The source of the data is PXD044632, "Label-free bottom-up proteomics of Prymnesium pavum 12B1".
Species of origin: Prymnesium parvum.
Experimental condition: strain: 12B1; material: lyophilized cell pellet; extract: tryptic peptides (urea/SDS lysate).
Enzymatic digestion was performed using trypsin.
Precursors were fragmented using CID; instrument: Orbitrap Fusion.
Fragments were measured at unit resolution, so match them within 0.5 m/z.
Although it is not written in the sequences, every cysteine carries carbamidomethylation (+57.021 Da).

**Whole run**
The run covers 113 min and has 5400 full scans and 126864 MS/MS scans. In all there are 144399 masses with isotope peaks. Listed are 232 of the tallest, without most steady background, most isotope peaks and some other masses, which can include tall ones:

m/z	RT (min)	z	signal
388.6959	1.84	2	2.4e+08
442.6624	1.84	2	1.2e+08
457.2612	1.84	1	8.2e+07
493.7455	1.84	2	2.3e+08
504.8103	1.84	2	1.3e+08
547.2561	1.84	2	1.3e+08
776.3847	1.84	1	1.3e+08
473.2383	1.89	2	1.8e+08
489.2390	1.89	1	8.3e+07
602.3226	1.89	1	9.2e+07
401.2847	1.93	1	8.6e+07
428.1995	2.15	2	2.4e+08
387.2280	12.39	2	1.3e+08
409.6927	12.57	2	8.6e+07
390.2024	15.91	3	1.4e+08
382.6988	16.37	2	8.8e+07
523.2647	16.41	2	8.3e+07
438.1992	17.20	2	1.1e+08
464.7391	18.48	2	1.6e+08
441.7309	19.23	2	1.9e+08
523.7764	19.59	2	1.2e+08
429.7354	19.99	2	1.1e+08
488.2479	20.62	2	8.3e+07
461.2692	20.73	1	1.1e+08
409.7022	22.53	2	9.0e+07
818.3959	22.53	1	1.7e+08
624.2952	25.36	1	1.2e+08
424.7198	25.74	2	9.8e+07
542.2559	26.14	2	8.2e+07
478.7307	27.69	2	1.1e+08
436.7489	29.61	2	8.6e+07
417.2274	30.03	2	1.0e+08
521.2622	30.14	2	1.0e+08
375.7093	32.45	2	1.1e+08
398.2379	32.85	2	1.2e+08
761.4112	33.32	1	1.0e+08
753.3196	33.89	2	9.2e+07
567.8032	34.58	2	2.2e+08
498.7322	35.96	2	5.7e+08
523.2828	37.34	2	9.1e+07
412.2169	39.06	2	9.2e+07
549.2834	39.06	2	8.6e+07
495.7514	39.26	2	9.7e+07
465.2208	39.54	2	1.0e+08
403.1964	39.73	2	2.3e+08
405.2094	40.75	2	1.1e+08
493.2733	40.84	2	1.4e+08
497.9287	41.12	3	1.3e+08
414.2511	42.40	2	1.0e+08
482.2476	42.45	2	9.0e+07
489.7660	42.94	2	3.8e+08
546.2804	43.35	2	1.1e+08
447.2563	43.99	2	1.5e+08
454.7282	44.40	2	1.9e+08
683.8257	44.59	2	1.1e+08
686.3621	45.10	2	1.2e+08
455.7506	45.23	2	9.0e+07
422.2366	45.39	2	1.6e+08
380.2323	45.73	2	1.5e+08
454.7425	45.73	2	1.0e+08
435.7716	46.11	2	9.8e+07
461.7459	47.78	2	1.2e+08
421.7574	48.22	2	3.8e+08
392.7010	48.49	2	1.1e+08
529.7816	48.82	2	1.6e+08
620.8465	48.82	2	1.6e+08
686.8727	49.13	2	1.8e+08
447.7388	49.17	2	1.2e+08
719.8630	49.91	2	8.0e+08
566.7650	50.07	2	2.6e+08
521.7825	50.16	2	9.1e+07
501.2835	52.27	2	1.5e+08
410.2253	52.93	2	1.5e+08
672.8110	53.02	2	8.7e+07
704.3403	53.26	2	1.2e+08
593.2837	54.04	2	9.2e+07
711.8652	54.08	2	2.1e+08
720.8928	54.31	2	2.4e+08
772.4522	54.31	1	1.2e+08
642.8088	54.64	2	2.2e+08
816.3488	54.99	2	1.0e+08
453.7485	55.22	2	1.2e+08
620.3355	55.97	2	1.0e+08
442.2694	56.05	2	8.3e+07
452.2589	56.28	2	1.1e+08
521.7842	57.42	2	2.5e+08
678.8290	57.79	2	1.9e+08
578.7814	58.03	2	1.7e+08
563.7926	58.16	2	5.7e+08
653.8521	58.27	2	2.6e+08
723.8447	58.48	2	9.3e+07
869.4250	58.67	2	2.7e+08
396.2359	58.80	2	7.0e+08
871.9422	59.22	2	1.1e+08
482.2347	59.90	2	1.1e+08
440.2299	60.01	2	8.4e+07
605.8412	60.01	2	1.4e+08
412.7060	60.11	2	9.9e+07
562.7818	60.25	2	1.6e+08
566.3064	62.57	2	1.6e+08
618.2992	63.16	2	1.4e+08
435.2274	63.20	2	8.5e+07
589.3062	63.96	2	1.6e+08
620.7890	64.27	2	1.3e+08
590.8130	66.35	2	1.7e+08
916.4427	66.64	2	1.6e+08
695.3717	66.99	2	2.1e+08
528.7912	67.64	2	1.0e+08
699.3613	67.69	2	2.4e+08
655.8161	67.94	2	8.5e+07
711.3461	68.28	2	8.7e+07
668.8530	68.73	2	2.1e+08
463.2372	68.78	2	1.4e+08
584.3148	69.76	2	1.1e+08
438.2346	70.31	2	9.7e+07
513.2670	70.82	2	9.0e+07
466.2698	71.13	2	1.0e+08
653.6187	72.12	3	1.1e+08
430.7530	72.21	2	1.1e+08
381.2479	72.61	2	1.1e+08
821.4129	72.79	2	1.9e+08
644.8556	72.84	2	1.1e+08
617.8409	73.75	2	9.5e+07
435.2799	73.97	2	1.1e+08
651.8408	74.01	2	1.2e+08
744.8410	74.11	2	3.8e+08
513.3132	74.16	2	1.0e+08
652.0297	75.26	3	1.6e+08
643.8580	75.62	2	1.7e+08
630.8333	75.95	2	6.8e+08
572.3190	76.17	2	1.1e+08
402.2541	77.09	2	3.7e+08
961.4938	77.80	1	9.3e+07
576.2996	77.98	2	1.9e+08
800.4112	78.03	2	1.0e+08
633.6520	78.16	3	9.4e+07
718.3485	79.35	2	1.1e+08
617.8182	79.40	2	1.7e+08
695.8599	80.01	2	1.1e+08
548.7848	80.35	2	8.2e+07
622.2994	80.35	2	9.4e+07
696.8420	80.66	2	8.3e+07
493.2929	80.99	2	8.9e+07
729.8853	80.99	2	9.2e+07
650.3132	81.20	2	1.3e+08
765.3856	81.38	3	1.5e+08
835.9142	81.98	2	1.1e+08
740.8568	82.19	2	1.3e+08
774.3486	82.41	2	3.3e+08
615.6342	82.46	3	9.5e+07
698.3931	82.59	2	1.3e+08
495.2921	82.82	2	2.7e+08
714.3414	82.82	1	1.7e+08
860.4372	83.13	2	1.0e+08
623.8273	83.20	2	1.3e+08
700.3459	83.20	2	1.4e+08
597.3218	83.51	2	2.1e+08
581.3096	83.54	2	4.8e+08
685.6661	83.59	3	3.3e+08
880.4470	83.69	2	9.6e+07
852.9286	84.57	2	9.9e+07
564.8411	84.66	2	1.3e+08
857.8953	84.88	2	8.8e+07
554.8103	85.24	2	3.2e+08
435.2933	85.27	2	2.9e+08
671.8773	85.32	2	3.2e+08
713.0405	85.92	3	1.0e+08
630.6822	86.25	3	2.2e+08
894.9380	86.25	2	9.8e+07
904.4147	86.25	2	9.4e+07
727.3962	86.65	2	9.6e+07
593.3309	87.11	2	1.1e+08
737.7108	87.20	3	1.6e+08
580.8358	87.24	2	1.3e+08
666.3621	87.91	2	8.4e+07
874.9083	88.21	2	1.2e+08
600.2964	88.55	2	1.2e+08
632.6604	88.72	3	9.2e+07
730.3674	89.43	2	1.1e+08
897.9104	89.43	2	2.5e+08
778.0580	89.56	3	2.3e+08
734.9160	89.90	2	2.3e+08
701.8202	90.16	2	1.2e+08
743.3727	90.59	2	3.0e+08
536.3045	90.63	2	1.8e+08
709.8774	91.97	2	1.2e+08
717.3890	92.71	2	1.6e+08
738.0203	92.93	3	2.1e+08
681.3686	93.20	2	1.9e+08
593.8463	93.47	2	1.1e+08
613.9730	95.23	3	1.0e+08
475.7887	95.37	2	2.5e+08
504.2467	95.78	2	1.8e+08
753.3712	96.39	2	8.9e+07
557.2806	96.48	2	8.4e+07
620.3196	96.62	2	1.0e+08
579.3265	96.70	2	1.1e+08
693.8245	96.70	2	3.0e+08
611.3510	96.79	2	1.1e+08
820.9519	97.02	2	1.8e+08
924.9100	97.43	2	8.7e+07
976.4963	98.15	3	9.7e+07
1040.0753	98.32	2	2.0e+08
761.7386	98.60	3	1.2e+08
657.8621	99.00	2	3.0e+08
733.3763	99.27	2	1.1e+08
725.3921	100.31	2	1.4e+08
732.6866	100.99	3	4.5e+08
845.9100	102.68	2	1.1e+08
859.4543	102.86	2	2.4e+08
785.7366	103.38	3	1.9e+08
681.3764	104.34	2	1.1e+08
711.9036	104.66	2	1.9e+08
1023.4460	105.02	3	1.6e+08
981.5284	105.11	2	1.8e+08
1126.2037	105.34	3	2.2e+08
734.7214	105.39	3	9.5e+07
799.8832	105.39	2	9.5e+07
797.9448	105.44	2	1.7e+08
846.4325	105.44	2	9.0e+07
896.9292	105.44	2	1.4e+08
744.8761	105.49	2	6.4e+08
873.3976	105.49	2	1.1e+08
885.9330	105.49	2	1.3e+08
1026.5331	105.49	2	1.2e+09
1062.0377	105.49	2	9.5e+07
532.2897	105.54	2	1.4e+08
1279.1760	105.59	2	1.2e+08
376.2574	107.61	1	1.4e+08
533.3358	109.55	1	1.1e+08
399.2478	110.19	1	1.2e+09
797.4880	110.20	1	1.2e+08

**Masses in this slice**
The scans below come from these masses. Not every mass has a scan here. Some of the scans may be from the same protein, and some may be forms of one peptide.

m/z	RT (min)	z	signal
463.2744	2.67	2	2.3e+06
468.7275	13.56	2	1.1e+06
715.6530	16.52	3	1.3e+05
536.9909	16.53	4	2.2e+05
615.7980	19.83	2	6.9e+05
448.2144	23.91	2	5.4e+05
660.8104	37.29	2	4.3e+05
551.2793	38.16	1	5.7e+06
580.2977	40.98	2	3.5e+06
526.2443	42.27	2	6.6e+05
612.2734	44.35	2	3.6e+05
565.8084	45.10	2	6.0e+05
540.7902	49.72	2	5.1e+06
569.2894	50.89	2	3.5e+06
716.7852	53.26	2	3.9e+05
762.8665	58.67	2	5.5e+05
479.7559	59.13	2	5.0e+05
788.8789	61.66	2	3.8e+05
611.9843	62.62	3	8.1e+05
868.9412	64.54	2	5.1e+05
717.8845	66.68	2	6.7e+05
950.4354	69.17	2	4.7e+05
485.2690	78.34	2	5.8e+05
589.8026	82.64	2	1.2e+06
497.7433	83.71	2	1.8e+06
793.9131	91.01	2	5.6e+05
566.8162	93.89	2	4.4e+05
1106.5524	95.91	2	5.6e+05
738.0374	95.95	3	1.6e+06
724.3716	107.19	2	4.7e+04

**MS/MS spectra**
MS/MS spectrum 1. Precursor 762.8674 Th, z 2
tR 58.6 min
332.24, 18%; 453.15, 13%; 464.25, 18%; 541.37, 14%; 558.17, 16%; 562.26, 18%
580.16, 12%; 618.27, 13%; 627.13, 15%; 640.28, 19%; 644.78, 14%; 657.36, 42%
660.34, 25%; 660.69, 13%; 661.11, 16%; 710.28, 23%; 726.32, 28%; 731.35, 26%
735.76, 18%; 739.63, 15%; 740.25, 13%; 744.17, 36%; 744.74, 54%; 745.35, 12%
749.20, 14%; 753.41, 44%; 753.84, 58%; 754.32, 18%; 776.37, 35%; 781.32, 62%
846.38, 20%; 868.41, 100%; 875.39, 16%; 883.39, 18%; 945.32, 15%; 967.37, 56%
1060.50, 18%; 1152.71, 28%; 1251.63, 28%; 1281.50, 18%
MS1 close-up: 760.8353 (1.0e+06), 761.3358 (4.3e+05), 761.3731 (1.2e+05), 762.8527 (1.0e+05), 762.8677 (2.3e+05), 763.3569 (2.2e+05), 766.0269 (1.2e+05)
Likeliest peptide: ICVNAVSPGYTDTK
Confidence: 0.99
From: Uncharacterized protein (AB1Y20_004871, A0AB34J007)
Matched peaks: 464.25 (y4), 541.37 (b5-NH3), 558.17 (b5), 627.13 (y5), 640.28 (b6-NH3), 657.36 (b6), 726.32 (b7-H2O), 744.17 (b7), 753.84 (precursor-H2O^2), 781.32 (y7), 868.41 (y8), 967.37 (y9), 1152.71 (y11), 1251.63 (y12)

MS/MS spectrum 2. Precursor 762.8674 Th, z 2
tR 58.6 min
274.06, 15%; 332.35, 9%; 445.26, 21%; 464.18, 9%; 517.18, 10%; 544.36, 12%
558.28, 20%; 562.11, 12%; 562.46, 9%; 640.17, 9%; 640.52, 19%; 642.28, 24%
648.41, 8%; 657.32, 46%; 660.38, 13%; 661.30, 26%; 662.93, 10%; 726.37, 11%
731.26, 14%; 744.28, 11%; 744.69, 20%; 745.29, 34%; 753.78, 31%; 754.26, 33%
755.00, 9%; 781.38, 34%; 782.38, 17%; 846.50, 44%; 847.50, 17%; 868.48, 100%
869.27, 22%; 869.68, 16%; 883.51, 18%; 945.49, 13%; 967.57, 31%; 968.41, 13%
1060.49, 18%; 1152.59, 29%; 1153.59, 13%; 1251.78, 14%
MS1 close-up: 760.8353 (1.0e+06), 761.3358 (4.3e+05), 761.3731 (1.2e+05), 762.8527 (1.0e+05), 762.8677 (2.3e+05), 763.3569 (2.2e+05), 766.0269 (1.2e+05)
Same precursor as scan 1 and at about the same time. Recurring here: scan 1's b6, b7, y4, y7, y8, y9, y11 and y12.
Likeliest peptide: ICVNAVSPGYTDTK
Confidence: 0.90
From: Uncharacterized protein (AB1Y20_004871, A0AB34J007)
Matched peaks: 274.06 (b2), 464.18 (y4), 558.28 (b5), 640.52 (b6-NH3), 657.32 (b6), 726.37 (b7-H2O), 744.28 (b7), 754.26 (precursor-H2O^2), 781.38 (y7), 782.38 (y7+i), 868.48 (y8), 967.57 (y9), 968.41 (y9+i), 1152.59 (y11), 1153.59 (y11+i), 1251.78 (y12)

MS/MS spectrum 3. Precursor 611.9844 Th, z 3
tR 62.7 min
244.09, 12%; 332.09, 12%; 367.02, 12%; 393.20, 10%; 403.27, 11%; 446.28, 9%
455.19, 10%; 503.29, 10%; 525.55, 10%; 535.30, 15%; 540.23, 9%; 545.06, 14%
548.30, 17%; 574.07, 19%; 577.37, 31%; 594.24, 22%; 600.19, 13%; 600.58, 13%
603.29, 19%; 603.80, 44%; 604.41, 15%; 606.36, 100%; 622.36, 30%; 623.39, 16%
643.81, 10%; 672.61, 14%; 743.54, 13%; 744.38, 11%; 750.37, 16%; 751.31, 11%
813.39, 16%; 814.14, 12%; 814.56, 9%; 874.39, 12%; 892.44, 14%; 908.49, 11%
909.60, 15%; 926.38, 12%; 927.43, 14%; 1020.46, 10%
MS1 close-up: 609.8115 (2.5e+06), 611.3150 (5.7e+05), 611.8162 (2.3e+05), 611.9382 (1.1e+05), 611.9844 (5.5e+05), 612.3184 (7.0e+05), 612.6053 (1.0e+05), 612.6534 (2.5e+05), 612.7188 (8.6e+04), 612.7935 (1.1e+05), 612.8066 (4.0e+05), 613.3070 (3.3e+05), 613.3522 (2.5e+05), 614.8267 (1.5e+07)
Likeliest peptide: DSFNHVILGTQSYKPK
Confidence: 0.90
From: Eukaryotic translation initiation factor 3 subunit D (AB1Y20_009702, A0AB34K1L3)
Matched peaks: 244.09 (y2), 332.09 (b3-H2O), 535.30 (y4), 606.36 (precursor-H2O^3), 622.36 (y5), 623.39 (y5+i), 750.37 (y6), 813.39 (b7), 908.49 (y8), 926.38 (b8)

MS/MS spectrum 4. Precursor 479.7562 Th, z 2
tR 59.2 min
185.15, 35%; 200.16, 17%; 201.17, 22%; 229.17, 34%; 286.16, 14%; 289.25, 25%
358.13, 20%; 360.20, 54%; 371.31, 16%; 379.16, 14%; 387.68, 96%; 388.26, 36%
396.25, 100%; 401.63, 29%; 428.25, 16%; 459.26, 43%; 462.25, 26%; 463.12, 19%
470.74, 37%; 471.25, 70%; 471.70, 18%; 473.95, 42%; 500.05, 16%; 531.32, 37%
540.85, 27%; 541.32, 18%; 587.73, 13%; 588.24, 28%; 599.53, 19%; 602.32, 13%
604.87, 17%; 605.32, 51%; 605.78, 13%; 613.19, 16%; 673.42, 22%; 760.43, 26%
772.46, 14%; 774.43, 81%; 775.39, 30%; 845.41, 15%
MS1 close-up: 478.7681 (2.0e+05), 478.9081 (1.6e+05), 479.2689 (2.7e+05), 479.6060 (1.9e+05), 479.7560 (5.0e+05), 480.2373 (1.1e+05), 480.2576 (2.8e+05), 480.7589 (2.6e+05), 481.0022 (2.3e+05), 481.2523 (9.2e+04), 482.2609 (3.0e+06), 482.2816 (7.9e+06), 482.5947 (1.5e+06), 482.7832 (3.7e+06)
Likeliest peptide: IAWEVANR
Confidence: 0.99
From: Dynein-1, subspecies f (AB1Y20_002408, A0AB34JBM8)
Matched peaks: 185.15 (b2), 289.25 (y2), 360.20 (y3), 371.31 (b3), 387.68 (y6^2), 459.26 (y4), 471.25 (precursor-H2O^2), 588.24 (y5), 774.43 (y6), 775.39 (y6+i), 845.41 (y7)

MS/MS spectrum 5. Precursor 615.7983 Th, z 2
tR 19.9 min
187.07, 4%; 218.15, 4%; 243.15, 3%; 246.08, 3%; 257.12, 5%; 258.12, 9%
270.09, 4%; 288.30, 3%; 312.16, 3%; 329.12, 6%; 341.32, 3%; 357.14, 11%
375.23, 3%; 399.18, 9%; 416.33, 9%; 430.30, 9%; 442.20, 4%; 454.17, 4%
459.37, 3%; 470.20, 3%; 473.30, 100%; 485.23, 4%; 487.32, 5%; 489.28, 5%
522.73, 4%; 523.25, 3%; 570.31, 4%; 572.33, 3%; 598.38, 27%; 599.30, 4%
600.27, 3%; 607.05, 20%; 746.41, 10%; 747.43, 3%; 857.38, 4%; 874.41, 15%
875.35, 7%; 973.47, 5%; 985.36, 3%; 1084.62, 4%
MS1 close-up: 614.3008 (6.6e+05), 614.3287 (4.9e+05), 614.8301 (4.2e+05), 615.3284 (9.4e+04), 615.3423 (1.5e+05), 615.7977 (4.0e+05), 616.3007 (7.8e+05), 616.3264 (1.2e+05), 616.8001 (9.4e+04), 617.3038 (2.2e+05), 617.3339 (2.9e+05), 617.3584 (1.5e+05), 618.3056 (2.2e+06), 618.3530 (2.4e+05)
Likeliest peptide: GEAVQQENEVK
Confidence: 0.99
From: TIR domain-containing protein (AB1Y20_003651, A0AB34J6V1)
Matched peaks: 187.07 (b2), 246.08 (y2), 258.12 (b3), 329.12 (a4), 357.14 (b4), 375.23 (y3), 485.23 (b5), 487.32 (y8^2), 489.28 (y4), 522.73 (y9^2), 607.05 (precursor-H2O^2), 746.41 (y6), 747.43 (y6+i), 857.38 (y7-NH3), 874.41 (y7), 875.35 (y7+i), 973.47 (y8), 985.36 (b9), 1084.62 (b10)

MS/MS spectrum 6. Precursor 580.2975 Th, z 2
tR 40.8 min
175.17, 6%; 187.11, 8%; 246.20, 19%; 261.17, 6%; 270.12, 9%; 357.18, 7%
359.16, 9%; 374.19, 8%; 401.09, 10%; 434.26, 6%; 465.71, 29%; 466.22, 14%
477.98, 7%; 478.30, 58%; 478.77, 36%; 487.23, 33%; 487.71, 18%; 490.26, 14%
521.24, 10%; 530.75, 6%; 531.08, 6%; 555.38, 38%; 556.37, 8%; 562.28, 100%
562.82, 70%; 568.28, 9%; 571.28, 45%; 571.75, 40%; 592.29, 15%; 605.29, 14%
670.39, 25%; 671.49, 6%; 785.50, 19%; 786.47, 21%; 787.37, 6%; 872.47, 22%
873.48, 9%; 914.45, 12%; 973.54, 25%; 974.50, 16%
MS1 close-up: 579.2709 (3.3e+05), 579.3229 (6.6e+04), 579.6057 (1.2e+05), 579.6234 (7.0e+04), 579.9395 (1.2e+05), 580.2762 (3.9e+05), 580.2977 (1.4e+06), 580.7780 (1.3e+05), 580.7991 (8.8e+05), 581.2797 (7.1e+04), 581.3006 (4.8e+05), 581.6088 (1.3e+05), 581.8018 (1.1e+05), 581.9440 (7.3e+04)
Likeliest peptide: VSTSDDPVIAR
Confidence: 0.99
From: Eukaryotic translation initiation factor 3 subunit D (AB1Y20_009702, A0AB34K1L3)
Matched peaks: 175.17 (y1), 187.11 (b2), 246.20 (y2), 270.12 (b3-H2O), 357.18 (b4-H2O), 359.16 (y3), 478.30 (y9-H2O^2), 487.23 (y9^2), 490.26 (b5), 531.08 (y10^2), 555.38 (y5), 556.37 (y5+i), 571.28 (precursor-H2O^2), 605.29 (b6), 670.39 (y6), 671.49 (y6+i), 785.50 (y7), 872.47 (y8), 873.48 (y8+i), 914.45 (b9), 973.54 (y9), 974.50 (y9+i)

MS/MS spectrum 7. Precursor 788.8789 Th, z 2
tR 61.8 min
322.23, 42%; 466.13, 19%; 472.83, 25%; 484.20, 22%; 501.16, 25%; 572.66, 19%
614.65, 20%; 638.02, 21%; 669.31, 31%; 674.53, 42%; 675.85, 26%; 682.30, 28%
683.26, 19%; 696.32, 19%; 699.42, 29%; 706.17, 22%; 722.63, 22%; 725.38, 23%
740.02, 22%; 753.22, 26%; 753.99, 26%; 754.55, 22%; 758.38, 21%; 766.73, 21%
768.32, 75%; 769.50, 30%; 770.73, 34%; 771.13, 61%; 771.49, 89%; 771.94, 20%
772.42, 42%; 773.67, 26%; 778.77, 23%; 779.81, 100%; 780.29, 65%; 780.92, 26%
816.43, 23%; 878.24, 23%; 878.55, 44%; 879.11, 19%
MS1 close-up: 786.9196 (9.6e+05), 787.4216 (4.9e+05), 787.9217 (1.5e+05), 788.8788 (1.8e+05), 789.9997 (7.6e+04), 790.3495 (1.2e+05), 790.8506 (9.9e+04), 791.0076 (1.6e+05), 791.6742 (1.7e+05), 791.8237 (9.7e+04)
Likeliest peptide: LLEQNTSPQEDFR
Confidence: 0.90
From: Dynein-1, subspecies f (AB1Y20_002408, A0AB34JBM8)
Matched peaks: 322.23 (y2), 484.20 (b4), 675.85 (y11^2), 682.30 (b6-NH3), 699.42 (b6), 779.81 (precursor-H2O^2), 878.55 (y7)

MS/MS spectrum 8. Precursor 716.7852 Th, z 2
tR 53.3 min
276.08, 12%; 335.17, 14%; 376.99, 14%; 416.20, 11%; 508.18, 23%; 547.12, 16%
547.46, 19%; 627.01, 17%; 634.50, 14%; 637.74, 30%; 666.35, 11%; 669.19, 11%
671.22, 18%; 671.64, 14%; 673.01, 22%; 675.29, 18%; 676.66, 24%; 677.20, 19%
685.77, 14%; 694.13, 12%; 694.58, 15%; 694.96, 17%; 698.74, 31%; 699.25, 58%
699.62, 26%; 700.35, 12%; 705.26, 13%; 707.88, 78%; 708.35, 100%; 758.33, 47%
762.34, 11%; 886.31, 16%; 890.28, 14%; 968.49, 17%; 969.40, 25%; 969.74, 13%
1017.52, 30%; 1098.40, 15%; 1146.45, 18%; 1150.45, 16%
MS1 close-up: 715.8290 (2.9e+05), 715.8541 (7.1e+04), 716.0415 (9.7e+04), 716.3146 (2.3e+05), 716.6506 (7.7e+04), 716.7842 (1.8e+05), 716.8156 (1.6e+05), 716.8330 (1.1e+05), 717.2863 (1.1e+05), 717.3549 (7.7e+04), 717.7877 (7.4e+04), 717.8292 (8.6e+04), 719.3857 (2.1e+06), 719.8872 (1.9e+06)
Likeliest peptide: SAQEMQSYMDDK
Confidence: 0.99
From: Thioredoxin domain-containing protein (AB1Y20_020580, A0AB34JYF8)
Matched peaks: 376.99 (y3), 416.20 (b4), 508.18 (y4), 547.46 (b5), 637.74 (y10^2), 671.22 (y5), 675.29 (b6), 707.88 (precursor-H2O^2), 758.33 (y6), 762.34 (b7), 886.31 (y7), 1017.52 (y8), 1146.45 (y9)

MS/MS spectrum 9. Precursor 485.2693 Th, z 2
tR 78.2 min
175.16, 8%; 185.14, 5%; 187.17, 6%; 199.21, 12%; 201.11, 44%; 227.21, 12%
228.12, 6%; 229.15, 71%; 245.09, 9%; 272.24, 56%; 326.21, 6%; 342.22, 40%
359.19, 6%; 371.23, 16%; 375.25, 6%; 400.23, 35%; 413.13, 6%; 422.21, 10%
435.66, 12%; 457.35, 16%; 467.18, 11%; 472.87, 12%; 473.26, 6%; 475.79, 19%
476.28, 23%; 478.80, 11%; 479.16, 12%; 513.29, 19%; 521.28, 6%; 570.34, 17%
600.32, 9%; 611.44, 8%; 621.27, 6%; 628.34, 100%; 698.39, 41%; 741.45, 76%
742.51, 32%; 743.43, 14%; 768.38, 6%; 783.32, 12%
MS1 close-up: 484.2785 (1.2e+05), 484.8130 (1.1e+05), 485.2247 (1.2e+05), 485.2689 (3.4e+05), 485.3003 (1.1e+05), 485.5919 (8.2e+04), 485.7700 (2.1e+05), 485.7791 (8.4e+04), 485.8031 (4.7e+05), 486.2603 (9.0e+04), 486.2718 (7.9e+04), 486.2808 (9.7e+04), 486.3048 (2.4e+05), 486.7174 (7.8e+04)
Likeliest peptide: DLIDLQPR
Confidence: 0.99
From: Dynein-1, subspecies f (AB1Y20_002408, A0AB34JBM8)
Matched peaks: 175.16 (y1), 201.11 (a2), 229.15 (b2), 272.24 (y2), 342.22 (b3), 371.23 (y6^2), 400.23 (y3), 457.35 (b4), 476.28 (precursor-H2O^2), 513.29 (y4), 570.34 (b5), 611.44 (y5-NH3), 628.34 (y5), 698.39 (b6), 741.45 (y6), 742.51 (y6+i)

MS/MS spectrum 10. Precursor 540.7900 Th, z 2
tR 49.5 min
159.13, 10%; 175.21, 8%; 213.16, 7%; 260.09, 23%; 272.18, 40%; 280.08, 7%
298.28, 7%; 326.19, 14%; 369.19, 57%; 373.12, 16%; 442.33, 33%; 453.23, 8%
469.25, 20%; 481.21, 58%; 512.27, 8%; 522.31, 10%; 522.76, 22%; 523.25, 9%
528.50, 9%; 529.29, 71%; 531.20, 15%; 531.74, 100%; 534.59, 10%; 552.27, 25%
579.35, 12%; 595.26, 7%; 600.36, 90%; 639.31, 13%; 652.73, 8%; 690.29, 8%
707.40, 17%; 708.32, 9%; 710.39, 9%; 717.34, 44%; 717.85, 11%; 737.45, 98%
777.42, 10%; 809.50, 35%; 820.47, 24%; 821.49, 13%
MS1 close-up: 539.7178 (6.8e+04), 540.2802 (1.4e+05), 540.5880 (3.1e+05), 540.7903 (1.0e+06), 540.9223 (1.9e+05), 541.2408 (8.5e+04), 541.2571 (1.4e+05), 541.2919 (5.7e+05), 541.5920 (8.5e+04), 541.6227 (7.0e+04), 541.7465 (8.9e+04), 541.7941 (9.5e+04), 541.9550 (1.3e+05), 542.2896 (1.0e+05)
Likeliest peptide: (+42.01)-TSIHASGIPR
Confidence: 0.99
From: Small nuclear ribonucleoprotein-associated protein (AB1Y20_003602, A0AB34J7A5)
Matched peaks: 175.21 (y1), 213.16 (b2-H2O), 272.18 (y2), 326.19 (b3-H2O), 369.19 (y7^2), 442.33 (y4), 453.23 (a4), 469.25 (y9^2), 481.21 (b4), 512.27 (y5-NH3), 529.29 (y5), 531.74 (precursor-H2O^2), 552.27 (b5), 600.36 (y6), 639.31 (b6), 737.45 (y7), 809.50 (b8)

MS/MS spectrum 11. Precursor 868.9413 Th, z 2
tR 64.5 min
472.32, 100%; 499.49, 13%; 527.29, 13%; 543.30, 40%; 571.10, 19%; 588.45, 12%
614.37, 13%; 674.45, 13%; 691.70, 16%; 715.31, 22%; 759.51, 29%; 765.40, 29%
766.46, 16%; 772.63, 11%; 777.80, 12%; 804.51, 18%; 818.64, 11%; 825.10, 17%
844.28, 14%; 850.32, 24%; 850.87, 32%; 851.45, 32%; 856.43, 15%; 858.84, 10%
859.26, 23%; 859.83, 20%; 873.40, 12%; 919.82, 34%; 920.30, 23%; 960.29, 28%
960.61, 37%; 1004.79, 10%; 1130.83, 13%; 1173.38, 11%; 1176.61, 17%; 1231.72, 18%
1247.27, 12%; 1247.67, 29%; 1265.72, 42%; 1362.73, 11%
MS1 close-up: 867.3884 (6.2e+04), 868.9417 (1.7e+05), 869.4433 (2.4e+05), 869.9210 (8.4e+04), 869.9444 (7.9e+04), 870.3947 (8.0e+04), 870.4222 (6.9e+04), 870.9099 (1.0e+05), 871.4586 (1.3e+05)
Likeliest peptide: TTATMTGISTGTAAPISR
Confidence: 0.99
From: Cilia- and flagella-associated protein 206 (AB1Y20_001797, A0AB34KDG3)
Matched peaks: 472.32 (y4), 543.30 (y5), 614.37 (y6), 715.31 (y7), 772.63 (y8), 818.64 (y17^2), 856.43 (y9-NH3), 859.83 (precursor-H2O^2), 873.40 (y9), 960.61 (y10), 1130.83 (y12), 1176.61 (b13-H2O), 1231.72 (y13), 1247.67 (b14-H2O), 1265.72 (b14), 1362.73 (y14 or b15)

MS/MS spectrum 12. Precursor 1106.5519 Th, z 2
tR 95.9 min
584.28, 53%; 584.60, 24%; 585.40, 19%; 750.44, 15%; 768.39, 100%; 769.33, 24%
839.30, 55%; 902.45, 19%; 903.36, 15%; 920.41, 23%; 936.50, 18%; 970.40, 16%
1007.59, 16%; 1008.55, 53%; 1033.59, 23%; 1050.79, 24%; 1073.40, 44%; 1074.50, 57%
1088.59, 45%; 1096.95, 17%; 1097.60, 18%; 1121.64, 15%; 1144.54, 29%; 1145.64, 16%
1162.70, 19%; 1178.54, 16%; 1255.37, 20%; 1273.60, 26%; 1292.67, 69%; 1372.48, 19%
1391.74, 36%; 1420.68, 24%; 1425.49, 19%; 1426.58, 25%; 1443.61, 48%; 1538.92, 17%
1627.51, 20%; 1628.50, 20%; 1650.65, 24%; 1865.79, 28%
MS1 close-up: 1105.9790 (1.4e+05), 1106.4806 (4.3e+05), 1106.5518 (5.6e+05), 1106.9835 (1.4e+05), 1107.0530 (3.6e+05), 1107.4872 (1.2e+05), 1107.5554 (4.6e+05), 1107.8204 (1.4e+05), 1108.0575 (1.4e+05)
Likeliest peptide: LMQEATFVNQNFSQQVLSK
Confidence: 0.90
From: Eukaryotic translation initiation factor 3 subunit D (AB1Y20_009702, A0AB34K1L3)
Matched peaks: 902.45 (b8-H2O), 920.41 (b8), 936.50 (y8), 1033.59 (y9-NH3), 1050.79 (y9), 1097.60 (precursor-H2O^2), 1144.54 (b10-H2O), 1162.70 (b10), 1178.54 (y10), 1292.67 (y11), 1391.74 (y12), 1538.92 (y13), 1865.79 (b16)

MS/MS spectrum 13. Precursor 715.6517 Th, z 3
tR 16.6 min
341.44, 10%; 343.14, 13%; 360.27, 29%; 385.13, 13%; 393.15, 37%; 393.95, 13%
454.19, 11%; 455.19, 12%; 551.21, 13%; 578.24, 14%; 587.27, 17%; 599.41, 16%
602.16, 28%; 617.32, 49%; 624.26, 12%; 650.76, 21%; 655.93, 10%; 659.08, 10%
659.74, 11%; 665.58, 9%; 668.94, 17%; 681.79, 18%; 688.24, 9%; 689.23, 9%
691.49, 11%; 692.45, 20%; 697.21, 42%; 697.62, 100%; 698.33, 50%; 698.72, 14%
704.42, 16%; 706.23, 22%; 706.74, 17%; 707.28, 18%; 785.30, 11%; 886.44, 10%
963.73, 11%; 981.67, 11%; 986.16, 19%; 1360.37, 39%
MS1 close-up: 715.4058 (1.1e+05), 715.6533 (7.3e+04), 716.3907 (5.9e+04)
Likeliest peptide: RGDEEEEGANGTDGSAARPAR
Confidence: 0.90
From: Histone deacetylase complex subunit SAP30 Sin3 binding domain-containing protein (AB1Y20_000662, A0AB34K622)
Matched peaks: 343.14 (y3), 393.15 (y8^2), 587.27 (b5), 624.26 (y6-NH3), 650.76 (y14^2), 688.24 (a6), 698.33 (b6-H2O), 785.30 (y8), 986.16 (b20^2 or y20-H2O^2), 1360.37 (b13)

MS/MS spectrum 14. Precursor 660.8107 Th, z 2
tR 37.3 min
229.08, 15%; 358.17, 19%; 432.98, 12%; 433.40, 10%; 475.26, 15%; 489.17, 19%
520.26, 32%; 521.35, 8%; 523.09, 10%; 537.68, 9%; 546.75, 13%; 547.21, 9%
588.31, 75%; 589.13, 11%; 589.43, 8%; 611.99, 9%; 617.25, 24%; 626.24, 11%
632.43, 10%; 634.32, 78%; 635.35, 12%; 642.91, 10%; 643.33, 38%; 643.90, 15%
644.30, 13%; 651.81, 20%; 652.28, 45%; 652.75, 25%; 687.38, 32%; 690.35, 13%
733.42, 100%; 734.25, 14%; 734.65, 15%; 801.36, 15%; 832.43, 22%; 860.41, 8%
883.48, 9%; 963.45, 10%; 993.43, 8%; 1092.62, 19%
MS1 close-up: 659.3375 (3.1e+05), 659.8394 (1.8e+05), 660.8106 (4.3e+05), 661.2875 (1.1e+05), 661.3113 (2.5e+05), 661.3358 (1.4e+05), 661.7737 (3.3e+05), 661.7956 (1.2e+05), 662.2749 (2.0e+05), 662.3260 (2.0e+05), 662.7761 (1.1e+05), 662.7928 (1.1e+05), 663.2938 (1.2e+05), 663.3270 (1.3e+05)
Likeliest peptide: VEEMVVNSNSGR
Confidence: 0.99
From: Dynein-1, subspecies f (AB1Y20_002408, A0AB34JBM8)
Matched peaks: 229.08 (b2), 358.17 (b3), 489.17 (b4), 520.26 (y5), 521.35 (y5+i), 546.75 (y10^2), 588.31 (b5), 589.13 (b5+i), 617.25 (y6-NH3), 634.32 (y6), 635.35 (y6+i), 652.28 (precursor-H2O^2), 687.38 (b6), 733.42 (y7), 734.25 (y7+i), 801.36 (b7), 832.43 (y8), 860.41 (a8), 963.45 (y9), 1092.62 (y10)

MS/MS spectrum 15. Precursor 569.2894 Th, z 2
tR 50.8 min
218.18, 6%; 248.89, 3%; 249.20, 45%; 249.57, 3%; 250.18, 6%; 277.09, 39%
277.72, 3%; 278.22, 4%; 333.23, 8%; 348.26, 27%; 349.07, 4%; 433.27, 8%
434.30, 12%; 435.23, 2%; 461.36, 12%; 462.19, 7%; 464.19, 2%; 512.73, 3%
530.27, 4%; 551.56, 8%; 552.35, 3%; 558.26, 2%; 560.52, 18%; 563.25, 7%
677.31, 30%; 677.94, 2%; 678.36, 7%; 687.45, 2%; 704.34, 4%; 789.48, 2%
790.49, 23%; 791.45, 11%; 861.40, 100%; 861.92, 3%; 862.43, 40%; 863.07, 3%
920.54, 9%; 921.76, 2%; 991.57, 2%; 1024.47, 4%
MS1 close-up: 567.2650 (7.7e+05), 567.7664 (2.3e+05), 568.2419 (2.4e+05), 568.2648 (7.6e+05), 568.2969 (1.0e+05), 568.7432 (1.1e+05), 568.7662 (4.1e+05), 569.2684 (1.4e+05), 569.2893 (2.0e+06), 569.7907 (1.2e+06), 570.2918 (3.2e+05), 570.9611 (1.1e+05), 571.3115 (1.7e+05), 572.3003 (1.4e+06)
Likeliest peptide: LYALNETDAK
Confidence: 0.99
From: Eukaryotic translation initiation factor 3 subunit D (AB1Y20_009702, A0AB34K1L3)
Matched peaks: 218.18 (y2), 249.20 (a2), 277.09 (b2), 333.23 (y3), 348.26 (b3), 433.27 (a4), 434.30 (y4), 435.23 (y4+i), 461.36 (b4), 512.73 (y9^2), 558.26 (b5-NH3), 560.52 (precursor-H2O^2), 563.25 (y5), 677.31 (y6), 687.45 (b6-NH3), 704.34 (b6), 790.49 (y7), 791.45 (y7+i), 861.40 (y8), 920.54 (b8), 991.57 (b9), 1024.47 (y9)

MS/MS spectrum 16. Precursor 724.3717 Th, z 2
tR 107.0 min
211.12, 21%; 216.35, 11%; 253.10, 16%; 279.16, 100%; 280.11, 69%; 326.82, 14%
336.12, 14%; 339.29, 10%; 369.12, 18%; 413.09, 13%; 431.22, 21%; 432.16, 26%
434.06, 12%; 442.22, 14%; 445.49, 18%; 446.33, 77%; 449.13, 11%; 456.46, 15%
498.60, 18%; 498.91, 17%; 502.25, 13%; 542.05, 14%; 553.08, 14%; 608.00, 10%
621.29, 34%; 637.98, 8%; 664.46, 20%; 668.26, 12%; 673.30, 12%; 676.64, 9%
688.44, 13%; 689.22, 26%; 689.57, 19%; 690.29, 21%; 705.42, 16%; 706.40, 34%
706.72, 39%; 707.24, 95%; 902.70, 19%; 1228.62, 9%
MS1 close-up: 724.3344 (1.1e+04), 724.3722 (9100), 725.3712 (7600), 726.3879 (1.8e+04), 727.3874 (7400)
Likeliest peptide: unidentified

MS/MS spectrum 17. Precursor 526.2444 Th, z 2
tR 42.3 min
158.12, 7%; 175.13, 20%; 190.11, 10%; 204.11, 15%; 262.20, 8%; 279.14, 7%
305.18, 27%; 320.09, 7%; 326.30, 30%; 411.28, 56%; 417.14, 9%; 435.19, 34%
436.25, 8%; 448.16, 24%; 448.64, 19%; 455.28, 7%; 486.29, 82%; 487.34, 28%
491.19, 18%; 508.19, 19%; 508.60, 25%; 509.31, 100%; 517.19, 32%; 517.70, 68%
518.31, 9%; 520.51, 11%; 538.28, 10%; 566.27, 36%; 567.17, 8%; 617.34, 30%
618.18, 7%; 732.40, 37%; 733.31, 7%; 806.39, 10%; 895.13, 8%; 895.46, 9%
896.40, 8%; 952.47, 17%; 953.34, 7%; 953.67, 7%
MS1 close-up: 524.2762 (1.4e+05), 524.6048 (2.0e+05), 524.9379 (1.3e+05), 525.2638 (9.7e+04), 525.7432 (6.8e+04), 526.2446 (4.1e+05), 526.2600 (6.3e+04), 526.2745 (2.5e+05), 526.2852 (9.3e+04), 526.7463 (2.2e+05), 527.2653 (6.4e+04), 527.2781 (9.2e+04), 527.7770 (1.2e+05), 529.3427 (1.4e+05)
Likeliest peptide: VGYDMPGQGK
Confidence: 0.99
From: Uncharacterized protein (AB1Y20_004871, A0AB34J007)
Matched peaks: 204.11 (y2), 320.09 (b3), 417.14 (b4-H2O), 435.19 (b4), 436.25 (b4+i), 448.16 (y8^2), 486.29 (y5), 487.34 (y5+i), 517.70 (precursor-H2O^2), 538.28 (a5), 566.27 (b5), 567.17 (b5+i), 617.34 (y6), 618.18 (y6+i), 732.40 (y7), 733.31 (y7+i), 895.46 (y8), 952.47 (y9), 953.34 (y9+i)

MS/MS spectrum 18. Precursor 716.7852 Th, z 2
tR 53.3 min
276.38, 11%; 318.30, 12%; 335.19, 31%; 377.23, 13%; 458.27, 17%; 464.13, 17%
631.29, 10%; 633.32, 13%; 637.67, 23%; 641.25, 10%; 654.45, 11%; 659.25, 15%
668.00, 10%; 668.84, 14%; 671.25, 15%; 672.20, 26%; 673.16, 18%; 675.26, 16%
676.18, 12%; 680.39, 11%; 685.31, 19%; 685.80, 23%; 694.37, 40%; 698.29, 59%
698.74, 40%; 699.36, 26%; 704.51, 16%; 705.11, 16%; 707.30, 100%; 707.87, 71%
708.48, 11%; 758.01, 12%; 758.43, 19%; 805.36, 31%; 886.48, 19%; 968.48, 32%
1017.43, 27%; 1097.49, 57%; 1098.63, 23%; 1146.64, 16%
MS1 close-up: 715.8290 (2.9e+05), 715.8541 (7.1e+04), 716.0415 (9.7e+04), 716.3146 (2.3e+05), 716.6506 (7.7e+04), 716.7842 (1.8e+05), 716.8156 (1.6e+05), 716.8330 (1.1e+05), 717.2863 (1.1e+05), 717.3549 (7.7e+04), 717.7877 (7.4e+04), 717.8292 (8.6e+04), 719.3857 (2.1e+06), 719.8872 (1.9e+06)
The same precursor as scan 8 and at about the same time. Recurring here: that scan's b6, y3, y5, y6, y7, y8 and y9.
Likeliest peptide: SAQEMQSYMDDK
Confidence: 0.99
From: Thioredoxin domain-containing protein (AB1Y20_020580, A0AB34JYF8)
Matched peaks: 377.23 (y3), 671.25 (y5), 675.26 (b6), 707.30 (precursor-H2O^2), 758.43 (y6), 886.48 (y7), 1017.43 (y8), 1146.64 (y9)

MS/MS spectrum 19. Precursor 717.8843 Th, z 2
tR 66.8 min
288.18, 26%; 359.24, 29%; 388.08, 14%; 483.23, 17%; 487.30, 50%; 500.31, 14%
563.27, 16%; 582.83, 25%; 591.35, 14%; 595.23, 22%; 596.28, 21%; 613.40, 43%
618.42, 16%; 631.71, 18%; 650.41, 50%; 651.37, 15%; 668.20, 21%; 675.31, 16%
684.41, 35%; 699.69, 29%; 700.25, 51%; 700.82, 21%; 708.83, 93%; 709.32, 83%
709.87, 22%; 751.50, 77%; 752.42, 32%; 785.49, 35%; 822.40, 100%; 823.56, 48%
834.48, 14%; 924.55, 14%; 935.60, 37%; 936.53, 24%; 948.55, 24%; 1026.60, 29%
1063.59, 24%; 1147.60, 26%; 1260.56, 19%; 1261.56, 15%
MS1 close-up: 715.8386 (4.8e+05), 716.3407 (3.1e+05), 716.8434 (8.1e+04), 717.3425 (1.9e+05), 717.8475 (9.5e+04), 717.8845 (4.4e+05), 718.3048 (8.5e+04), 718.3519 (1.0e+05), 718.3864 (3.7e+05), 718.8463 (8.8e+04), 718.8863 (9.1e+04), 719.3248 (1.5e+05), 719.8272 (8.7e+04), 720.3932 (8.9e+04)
Likeliest peptide: ATAQQLATYQALR
Confidence: 0.99
From: CS domain-containing protein (AB1Y20_021756, A0AB34JN35)
Matched peaks: 288.18 (y2), 359.24 (y3), 483.23 (b5-NH3), 487.30 (y4), 500.31 (b5), 613.40 (b6), 650.41 (y5), 651.37 (y5+i), 684.41 (b7), 708.83 (precursor-H2O^2), 751.50 (y6), 752.42 (y6+i), 785.49 (b8), 822.40 (y7), 823.56 (y7+i), 935.60 (y8), 936.53 (y8+i), 948.55 (b9), 1063.59 (y9), 1147.60 (b11), 1260.56 (b12), 1261.56 (b12+i)

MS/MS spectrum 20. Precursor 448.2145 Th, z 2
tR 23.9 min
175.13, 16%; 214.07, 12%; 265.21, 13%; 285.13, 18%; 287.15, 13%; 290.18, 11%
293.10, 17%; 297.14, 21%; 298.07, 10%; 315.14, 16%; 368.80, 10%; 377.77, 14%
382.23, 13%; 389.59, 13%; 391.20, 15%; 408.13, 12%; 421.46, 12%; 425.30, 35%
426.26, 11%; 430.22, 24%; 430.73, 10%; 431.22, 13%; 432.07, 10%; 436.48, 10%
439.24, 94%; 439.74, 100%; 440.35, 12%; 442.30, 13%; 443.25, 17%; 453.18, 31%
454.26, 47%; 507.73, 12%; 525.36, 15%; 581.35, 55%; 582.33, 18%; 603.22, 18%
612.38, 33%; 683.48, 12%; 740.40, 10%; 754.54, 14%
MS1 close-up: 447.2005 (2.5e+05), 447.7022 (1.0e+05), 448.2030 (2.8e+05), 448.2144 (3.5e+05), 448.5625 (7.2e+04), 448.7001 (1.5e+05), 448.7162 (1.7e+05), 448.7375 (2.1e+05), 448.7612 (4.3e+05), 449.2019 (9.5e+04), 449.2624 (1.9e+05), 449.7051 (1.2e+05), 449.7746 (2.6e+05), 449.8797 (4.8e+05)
Likeliest peptide: GGSLQYDR
Confidence: 0.95
From: Histone deacetylase complex subunit SAP30 Sin3 binding domain-containing protein (AB1Y20_000662, A0AB34K622)
Matched peaks: 175.13 (y1), 287.15 (a4), 290.18 (y2), 297.14 (b4-H2O), 315.14 (b4), 391.20 (y6^2), 425.30 (b5-H2O), 426.26 (b5-H2O+i), 439.24 (precursor-H2O^2), 443.25 (b5), 453.18 (y3), 581.35 (y4), 582.33 (y4+i)

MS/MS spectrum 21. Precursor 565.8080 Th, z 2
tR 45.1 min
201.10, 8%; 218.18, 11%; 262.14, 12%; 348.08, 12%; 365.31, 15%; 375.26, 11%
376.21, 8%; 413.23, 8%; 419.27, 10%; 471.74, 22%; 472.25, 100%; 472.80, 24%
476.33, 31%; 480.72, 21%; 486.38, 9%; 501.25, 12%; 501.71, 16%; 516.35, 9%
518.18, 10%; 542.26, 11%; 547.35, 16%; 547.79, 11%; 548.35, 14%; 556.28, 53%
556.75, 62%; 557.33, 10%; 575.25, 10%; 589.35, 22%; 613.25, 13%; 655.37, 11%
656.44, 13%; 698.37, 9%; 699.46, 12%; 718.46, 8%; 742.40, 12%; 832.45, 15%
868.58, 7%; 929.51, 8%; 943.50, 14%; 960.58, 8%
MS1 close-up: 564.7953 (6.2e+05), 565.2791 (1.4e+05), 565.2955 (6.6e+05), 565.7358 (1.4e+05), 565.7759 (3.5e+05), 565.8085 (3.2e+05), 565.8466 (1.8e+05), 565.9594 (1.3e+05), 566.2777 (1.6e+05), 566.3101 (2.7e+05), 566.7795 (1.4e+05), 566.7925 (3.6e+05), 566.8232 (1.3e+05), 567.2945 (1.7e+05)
Likeliest peptide: VAQNEITLSR
Confidence: 0.99
From: CS domain-containing protein (AB1Y20_021756, A0AB34JN35)
Matched peaks: 262.14 (y2), 375.26 (y3), 413.23 (b4), 476.33 (y4), 480.72 (y8^2), 516.35 (y9^2), 542.26 (b5), 556.75 (precursor-H2O^2), 589.35 (y5), 655.37 (b6), 718.46 (y6), 832.45 (y7), 943.50 (y8-NH3), 960.58 (y8)

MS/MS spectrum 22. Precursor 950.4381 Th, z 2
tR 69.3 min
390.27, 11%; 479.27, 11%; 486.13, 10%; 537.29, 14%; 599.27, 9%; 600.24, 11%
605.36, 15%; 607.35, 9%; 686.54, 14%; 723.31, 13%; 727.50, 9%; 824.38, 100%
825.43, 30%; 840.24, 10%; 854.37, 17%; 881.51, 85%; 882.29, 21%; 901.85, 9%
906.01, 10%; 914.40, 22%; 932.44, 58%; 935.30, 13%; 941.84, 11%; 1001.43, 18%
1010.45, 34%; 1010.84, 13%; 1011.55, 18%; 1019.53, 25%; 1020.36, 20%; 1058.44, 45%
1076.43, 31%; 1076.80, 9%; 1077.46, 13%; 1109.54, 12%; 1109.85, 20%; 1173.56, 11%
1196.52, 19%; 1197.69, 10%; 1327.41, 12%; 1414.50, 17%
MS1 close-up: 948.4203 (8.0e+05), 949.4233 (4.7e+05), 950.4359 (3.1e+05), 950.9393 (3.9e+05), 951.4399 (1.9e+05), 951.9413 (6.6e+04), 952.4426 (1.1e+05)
Likeliest peptide: GETVVSMSVEGPPPQDDR
Confidence: 0.90
From: Small nuclear ribonucleoprotein-associated protein (AB1Y20_003602, A0AB34J7A5)
Matched peaks: 486.13 (b5), 727.50 (y6), 824.38 (y7), 825.43 (y7+i), 881.51 (y8), 1001.43 (b10-H2O), 1010.45 (y9), 1019.53 (b10), 1020.36 (b10+i), 1058.44 (b11-H2O), 1076.43 (b11), 1109.54 (y10), 1173.56 (b12), 1196.52 (y11), 1197.69 (y11+i), 1327.41 (y12), 1414.50 (y13)

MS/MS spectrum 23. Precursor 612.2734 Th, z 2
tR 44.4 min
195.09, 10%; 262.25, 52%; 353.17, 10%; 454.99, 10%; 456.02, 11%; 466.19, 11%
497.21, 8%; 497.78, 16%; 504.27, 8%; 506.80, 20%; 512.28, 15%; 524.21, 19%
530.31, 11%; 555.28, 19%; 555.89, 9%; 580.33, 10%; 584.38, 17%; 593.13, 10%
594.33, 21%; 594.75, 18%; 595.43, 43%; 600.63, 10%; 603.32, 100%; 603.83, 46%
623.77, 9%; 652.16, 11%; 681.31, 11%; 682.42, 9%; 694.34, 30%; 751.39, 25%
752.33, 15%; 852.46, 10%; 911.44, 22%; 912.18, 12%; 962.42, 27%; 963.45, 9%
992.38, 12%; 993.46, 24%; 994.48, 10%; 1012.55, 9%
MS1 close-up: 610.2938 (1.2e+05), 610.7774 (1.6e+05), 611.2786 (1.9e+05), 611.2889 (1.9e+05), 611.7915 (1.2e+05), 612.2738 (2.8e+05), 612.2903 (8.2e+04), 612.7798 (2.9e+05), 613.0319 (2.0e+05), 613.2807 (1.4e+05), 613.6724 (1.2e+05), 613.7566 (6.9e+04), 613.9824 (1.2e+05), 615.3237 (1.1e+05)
Likeliest peptide: NPTCVQFDSR
Confidence: 0.99
From: Dynein-1, subspecies f (AB1Y20_002408, A0AB34JBM8)
Matched peaks: 195.09 (b2-NH3), 262.25 (y2), 506.80 (y8^2), 524.21 (y4), 555.28 (b5-NH3 or y9^2), 603.32 (precursor-H2O^2), 751.39 (y6), 752.33 (y6+i), 911.44 (y7), 962.42 (b8), 963.45 (b8+i), 1012.55 (y8)

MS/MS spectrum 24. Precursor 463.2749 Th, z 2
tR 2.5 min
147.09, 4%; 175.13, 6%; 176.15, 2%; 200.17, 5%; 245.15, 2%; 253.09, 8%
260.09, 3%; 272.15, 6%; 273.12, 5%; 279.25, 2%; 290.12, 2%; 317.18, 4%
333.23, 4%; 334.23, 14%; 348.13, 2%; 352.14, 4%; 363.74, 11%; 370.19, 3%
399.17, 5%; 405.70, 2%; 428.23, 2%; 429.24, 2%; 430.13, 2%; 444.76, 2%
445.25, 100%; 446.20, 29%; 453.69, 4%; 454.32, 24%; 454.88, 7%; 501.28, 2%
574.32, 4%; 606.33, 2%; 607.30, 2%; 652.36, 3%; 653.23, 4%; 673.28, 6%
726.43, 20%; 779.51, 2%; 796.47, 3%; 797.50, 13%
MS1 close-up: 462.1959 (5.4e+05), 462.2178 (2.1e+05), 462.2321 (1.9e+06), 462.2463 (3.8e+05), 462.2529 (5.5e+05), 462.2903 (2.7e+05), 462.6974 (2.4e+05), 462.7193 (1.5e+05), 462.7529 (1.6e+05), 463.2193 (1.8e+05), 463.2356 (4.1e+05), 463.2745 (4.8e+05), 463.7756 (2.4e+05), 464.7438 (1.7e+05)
Likeliest peptide: KAPQAPVSK
Confidence: 0.99
From: Eukaryotic translation initiation factor 3 subunit D (AB1Y20_009702, A0AB34K1L3)
Matched peaks: 147.09 (y1), 200.17 (b2), 279.25 (b3-H2O), 333.23 (y3), 363.74 (y7^2), 454.32 (precursor-H2O^2), 726.43 (y7), 797.50 (y8)

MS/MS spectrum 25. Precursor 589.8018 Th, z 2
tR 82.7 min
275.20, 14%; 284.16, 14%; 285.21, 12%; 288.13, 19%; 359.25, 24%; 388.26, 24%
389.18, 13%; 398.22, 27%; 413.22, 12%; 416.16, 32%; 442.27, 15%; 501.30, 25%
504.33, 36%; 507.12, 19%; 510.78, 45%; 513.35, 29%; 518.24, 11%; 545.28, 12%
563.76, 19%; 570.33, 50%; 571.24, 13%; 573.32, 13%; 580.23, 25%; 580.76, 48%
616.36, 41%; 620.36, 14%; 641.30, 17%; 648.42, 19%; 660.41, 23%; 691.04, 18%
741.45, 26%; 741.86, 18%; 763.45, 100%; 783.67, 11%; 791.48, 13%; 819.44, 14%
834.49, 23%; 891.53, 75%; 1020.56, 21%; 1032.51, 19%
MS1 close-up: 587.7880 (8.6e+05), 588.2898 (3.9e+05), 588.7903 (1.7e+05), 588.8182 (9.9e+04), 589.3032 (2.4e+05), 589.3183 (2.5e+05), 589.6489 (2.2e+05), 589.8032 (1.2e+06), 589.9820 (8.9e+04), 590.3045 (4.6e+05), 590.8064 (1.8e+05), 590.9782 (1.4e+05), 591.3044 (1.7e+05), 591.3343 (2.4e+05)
Likeliest peptide: SAEGAFDLLQK
Confidence: 0.99
From: Dynein-1, subspecies f (AB1Y20_002408, A0AB34JBM8)
Matched peaks: 275.20 (y2), 288.13 (b3), 388.26 (y3), 398.22 (b5-H2O), 416.16 (b5), 501.30 (y4), 510.78 (y9^2), 545.28 (b6-H2O), 580.76 (precursor-H2O^2), 616.36 (y5), 763.45 (y6), 791.48 (b8), 834.49 (y7), 891.53 (y8), 1020.56 (y9), 1032.51 (b10)

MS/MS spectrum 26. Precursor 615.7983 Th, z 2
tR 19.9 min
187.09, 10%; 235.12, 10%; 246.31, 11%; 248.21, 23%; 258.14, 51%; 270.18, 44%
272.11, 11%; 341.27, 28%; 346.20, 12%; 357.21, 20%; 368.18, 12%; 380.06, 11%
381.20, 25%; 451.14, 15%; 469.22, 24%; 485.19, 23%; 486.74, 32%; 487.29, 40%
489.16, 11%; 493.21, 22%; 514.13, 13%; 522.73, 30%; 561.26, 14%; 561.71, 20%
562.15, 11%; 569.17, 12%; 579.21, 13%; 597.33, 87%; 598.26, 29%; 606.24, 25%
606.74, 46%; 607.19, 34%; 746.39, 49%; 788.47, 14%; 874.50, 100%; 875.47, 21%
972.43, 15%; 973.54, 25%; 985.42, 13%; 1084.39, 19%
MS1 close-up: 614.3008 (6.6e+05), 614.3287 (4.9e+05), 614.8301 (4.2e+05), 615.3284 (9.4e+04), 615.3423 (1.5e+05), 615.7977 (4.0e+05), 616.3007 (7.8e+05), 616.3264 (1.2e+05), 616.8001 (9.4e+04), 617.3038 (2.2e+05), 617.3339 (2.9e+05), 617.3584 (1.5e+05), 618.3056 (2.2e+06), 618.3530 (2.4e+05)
The same precursor as scan 5 and at about the same time. Recurring here: scan 5's b10, y2, y4, y6, y7, y8, y8^2 and y9^2.
Likeliest peptide: GEAVQQENEVK
Confidence: 0.99
From: TIR domain-containing protein (AB1Y20_003651, A0AB34J6V1)
Matched peaks: 187.09 (b2), 246.31 (y2), 258.14 (b3), 357.21 (b4), 485.19 (b5), 487.29 (y8^2), 489.16 (y4), 522.73 (y9^2), 606.74 (precursor-H2O^2), 746.39 (y6), 874.50 (y7), 875.47 (y7+i), 973.54 (y8), 985.42 (b9), 1084.39 (b10)

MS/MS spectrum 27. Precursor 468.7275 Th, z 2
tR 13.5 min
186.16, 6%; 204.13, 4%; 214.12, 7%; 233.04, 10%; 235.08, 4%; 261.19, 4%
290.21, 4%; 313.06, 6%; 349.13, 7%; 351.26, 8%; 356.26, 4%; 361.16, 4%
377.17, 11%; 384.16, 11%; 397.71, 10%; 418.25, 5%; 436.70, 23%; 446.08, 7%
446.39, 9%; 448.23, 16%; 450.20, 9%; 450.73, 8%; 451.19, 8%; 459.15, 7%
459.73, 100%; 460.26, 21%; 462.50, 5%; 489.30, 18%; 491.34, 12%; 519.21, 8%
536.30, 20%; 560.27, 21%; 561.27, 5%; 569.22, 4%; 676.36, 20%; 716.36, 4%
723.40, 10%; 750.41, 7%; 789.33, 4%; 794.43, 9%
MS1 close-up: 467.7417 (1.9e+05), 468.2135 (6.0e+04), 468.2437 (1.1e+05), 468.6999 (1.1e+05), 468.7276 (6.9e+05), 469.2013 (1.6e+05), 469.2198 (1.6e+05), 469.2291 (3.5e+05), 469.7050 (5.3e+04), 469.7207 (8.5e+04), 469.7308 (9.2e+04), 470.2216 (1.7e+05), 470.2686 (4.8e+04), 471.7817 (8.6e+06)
Likeliest peptide: AAAYAAQDR
Confidence: 0.99
From: Stress-induced-phosphoprotein 1 (AB1Y20_002812, A0AB34JAL7)
Matched peaks: 186.16 (a3), 214.12 (b3), 290.21 (y2), 377.17 (b4), 397.71 (y7^2), 418.25 (y3), 448.23 (b5), 459.73 (precursor-H2O^2), 489.30 (y4), 519.21 (b6), 560.27 (y5), 561.27 (y5+i), 723.40 (y6), 794.43 (y7)

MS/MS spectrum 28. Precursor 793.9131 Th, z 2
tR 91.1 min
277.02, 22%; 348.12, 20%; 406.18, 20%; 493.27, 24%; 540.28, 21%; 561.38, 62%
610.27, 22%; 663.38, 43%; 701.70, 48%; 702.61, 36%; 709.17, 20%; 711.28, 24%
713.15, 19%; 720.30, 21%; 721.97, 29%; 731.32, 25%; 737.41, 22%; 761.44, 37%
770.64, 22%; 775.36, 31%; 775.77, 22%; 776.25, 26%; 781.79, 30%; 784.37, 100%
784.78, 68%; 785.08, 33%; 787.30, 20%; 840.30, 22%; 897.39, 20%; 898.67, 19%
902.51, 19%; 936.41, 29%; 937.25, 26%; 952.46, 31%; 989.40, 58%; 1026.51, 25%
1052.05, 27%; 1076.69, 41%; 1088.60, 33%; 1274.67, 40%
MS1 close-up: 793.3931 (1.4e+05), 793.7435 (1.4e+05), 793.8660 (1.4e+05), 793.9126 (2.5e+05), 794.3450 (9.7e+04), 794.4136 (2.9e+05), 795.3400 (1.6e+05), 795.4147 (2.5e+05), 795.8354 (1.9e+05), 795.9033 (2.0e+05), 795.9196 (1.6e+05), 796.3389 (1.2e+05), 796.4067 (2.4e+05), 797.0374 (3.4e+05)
Likeliest peptide: ALQGEVGNSGLSLWR
Confidence: 0.90
From: DUF5672 domain-containing protein (AB1Y20_004300, A0AB34IW61)
Matched peaks: 561.38 (y4), 701.70 (y13^2), 731.32 (y6), 784.78 (precursor-H2O^2), 989.40 (y9), 1026.51 (b11), 1088.60 (y10), 1274.67 (y12)

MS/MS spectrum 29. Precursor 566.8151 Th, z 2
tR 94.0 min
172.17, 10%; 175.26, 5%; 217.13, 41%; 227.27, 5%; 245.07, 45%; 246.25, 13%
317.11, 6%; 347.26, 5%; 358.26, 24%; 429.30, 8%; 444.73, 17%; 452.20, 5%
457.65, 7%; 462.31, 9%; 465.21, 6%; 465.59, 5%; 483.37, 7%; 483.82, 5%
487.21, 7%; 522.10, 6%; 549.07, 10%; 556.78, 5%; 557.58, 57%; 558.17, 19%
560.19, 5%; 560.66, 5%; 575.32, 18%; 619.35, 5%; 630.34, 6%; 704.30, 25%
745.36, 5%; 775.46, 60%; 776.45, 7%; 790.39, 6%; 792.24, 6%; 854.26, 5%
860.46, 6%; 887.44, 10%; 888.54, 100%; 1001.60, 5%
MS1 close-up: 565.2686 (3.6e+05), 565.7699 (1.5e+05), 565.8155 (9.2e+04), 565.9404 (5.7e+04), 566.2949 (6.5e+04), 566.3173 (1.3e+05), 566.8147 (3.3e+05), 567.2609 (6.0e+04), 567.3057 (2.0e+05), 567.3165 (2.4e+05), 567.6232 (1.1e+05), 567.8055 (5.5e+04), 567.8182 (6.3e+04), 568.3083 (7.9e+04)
Likeliest peptide: MLLAEIDSLK
Confidence: 0.99
From: Cilia- and flagella-associated protein 206 (AB1Y20_001797, A0AB34KDG3)
Matched peaks: 217.13 (a2), 227.27 (b2-H2O), 245.07 (b2), 347.26 (y3), 358.26 (b3), 429.30 (b4), 444.73 (y8^2), 462.31 (y4), 557.58 (precursor-H2O^2), 575.32 (y5), 704.30 (y6), 775.46 (y7), 776.45 (y7+i), 888.54 (y8), 1001.60 (y9)

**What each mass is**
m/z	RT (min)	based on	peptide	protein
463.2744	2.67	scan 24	KAPQAPVSK	Eukaryotic translation initiation factor 3 subunit D (A0AB34K1L3)
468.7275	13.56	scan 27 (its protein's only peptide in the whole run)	AAAYAAQDR	Stress-induced-phosphoprotein 1 (A0AB34JAL7) (rests on one peptide)
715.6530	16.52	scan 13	RGDEEEEGANGTDGSAARPAR	Histone deacetylase complex subunit SAP30 Sin3 binding domain-containing protein (A0AB34K622)
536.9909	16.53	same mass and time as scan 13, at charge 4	RGDEEEEGANGTDGSAARPAR	Histone deacetylase complex subunit SAP30 Sin3 binding domain-containing protein (A0AB34K622)
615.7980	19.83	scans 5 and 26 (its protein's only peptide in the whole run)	GEAVQQENEVK	TIR domain-containing protein (A0AB34J6V1) (rests on one peptide)
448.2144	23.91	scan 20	GGSLQYDR	Histone deacetylase complex subunit SAP30 Sin3 binding domain-containing protein (A0AB34K622)
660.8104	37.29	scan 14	VEEMVVNSNSGR	Dynein-1, subspecies f (A0AB34JBM8)
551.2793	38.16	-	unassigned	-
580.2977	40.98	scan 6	VSTSDDPVIAR	Eukaryotic translation initiation factor 3 subunit D (A0AB34K1L3)
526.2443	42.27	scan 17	VGYDMPGQGK	Uncharacterized protein (A0AB34J007)
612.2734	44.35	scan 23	NPTCVQFDSR	Dynein-1, subspecies f (A0AB34JBM8)
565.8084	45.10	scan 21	VAQNEITLSR	CS domain-containing protein (A0AB34JN35)
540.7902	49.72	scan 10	(+42.01)-TSIHASGIPR	Small nuclear ribonucleoprotein-associated protein (A0AB34J7A5)
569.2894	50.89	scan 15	LYALNETDAK	Eukaryotic translation initiation factor 3 subunit D (A0AB34K1L3)
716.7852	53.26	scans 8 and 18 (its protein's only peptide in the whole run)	SAQEMQSYMDDK	Thioredoxin domain-containing protein (A0AB34JYF8) (rests on one peptide)
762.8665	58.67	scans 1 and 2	ICVNAVSPGYTDTK	Uncharacterized protein (A0AB34J007)
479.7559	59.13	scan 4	IAWEVANR	Dynein-1, subspecies f (A0AB34JBM8)
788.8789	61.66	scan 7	LLEQNTSPQEDFR	Dynein-1, subspecies f (A0AB34JBM8)
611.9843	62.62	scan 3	DSFNHVILGTQSYKPK	Eukaryotic translation initiation factor 3 subunit D (A0AB34K1L3)
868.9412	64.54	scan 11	TTATMTGISTGTAAPISR	Cilia- and flagella-associated protein 206 (A0AB34KDG3)
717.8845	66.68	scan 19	ATAQQLATYQALR	CS domain-containing protein (A0AB34JN35)
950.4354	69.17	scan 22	GETVVSMSVEGPPPQDDR	Small nuclear ribonucleoprotein-associated protein (A0AB34J7A5)
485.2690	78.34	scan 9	DLIDLQPR	Dynein-1, subspecies f (A0AB34JBM8)
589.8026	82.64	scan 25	SAEGAFDLLQK	Dynein-1, subspecies f (A0AB34JBM8)
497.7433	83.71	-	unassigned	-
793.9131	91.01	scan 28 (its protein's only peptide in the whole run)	ALQGEVGNSGLSLWR	DUF5672 domain-containing protein (A0AB34IW61) (rests on one peptide)
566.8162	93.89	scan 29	MLLAEIDSLK	Cilia- and flagella-associated protein 206 (A0AB34KDG3)
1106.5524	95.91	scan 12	LMQEATFVNQNFSQQVLSK	Eukaryotic translation initiation factor 3 subunit D (A0AB34K1L3)
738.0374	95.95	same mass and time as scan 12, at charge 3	LMQEATFVNQNFSQQVLSK	Eukaryotic translation initiation factor 3 subunit D (A0AB34K1L3)
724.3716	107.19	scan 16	unassigned	-

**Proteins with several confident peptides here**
- Scans 1, 2 and 17: 2 peptides of Uncharacterized protein (AB1Y20_004871, A0AB34J007). These scans cover residues 188-197 and 216-229 of its 298 residues.
- Scans 3, 6, 12, 15 and 24: 5 peptides of Eukaryotic translation initiation factor 3 subunit D (AB1Y20_009702, A0AB34K1L3). These scans cover residues 132-140, 231-241, 320-338, 412-421 and 478-493 of its 561 residues.
- Scans 4, 7, 9, 14, 23 and 25: 6 peptides of Dynein-1, subspecies f (AB1Y20_002408, A0AB34JBM8). These scans cover residues 589-596, 758-768, 1082-1093, 1266-1275, 4212-4224 and 4455-4462 of its 4749 residues.
- Scans 10 and 22: 2 peptides of Small nuclear ribonucleoprotein-associated protein (AB1Y20_003602, A0AB34J7A5). These scans cover residues 2-11 and 79-96 of its 246 residues.
- Scans 11 and 29: 2 peptides of Cilia- and flagella-associated protein 206 (AB1Y20_001797, A0AB34KDG3). These scans cover residues 289-298 and 594-611 of its 642 residues.
- Scans 13 and 20: 2 peptides of Histone deacetylase complex subunit SAP30 Sin3 binding domain-containing protein (AB1Y20_000662, A0AB34K622). These scans cover residues 25-45 and 113-120 of its 126 residues.
- Scans 19 and 21: 2 peptides of CS domain-containing protein (AB1Y20_021756, A0AB34JN35). These scans cover residues 185-197 and 280-289 of its 354 residues.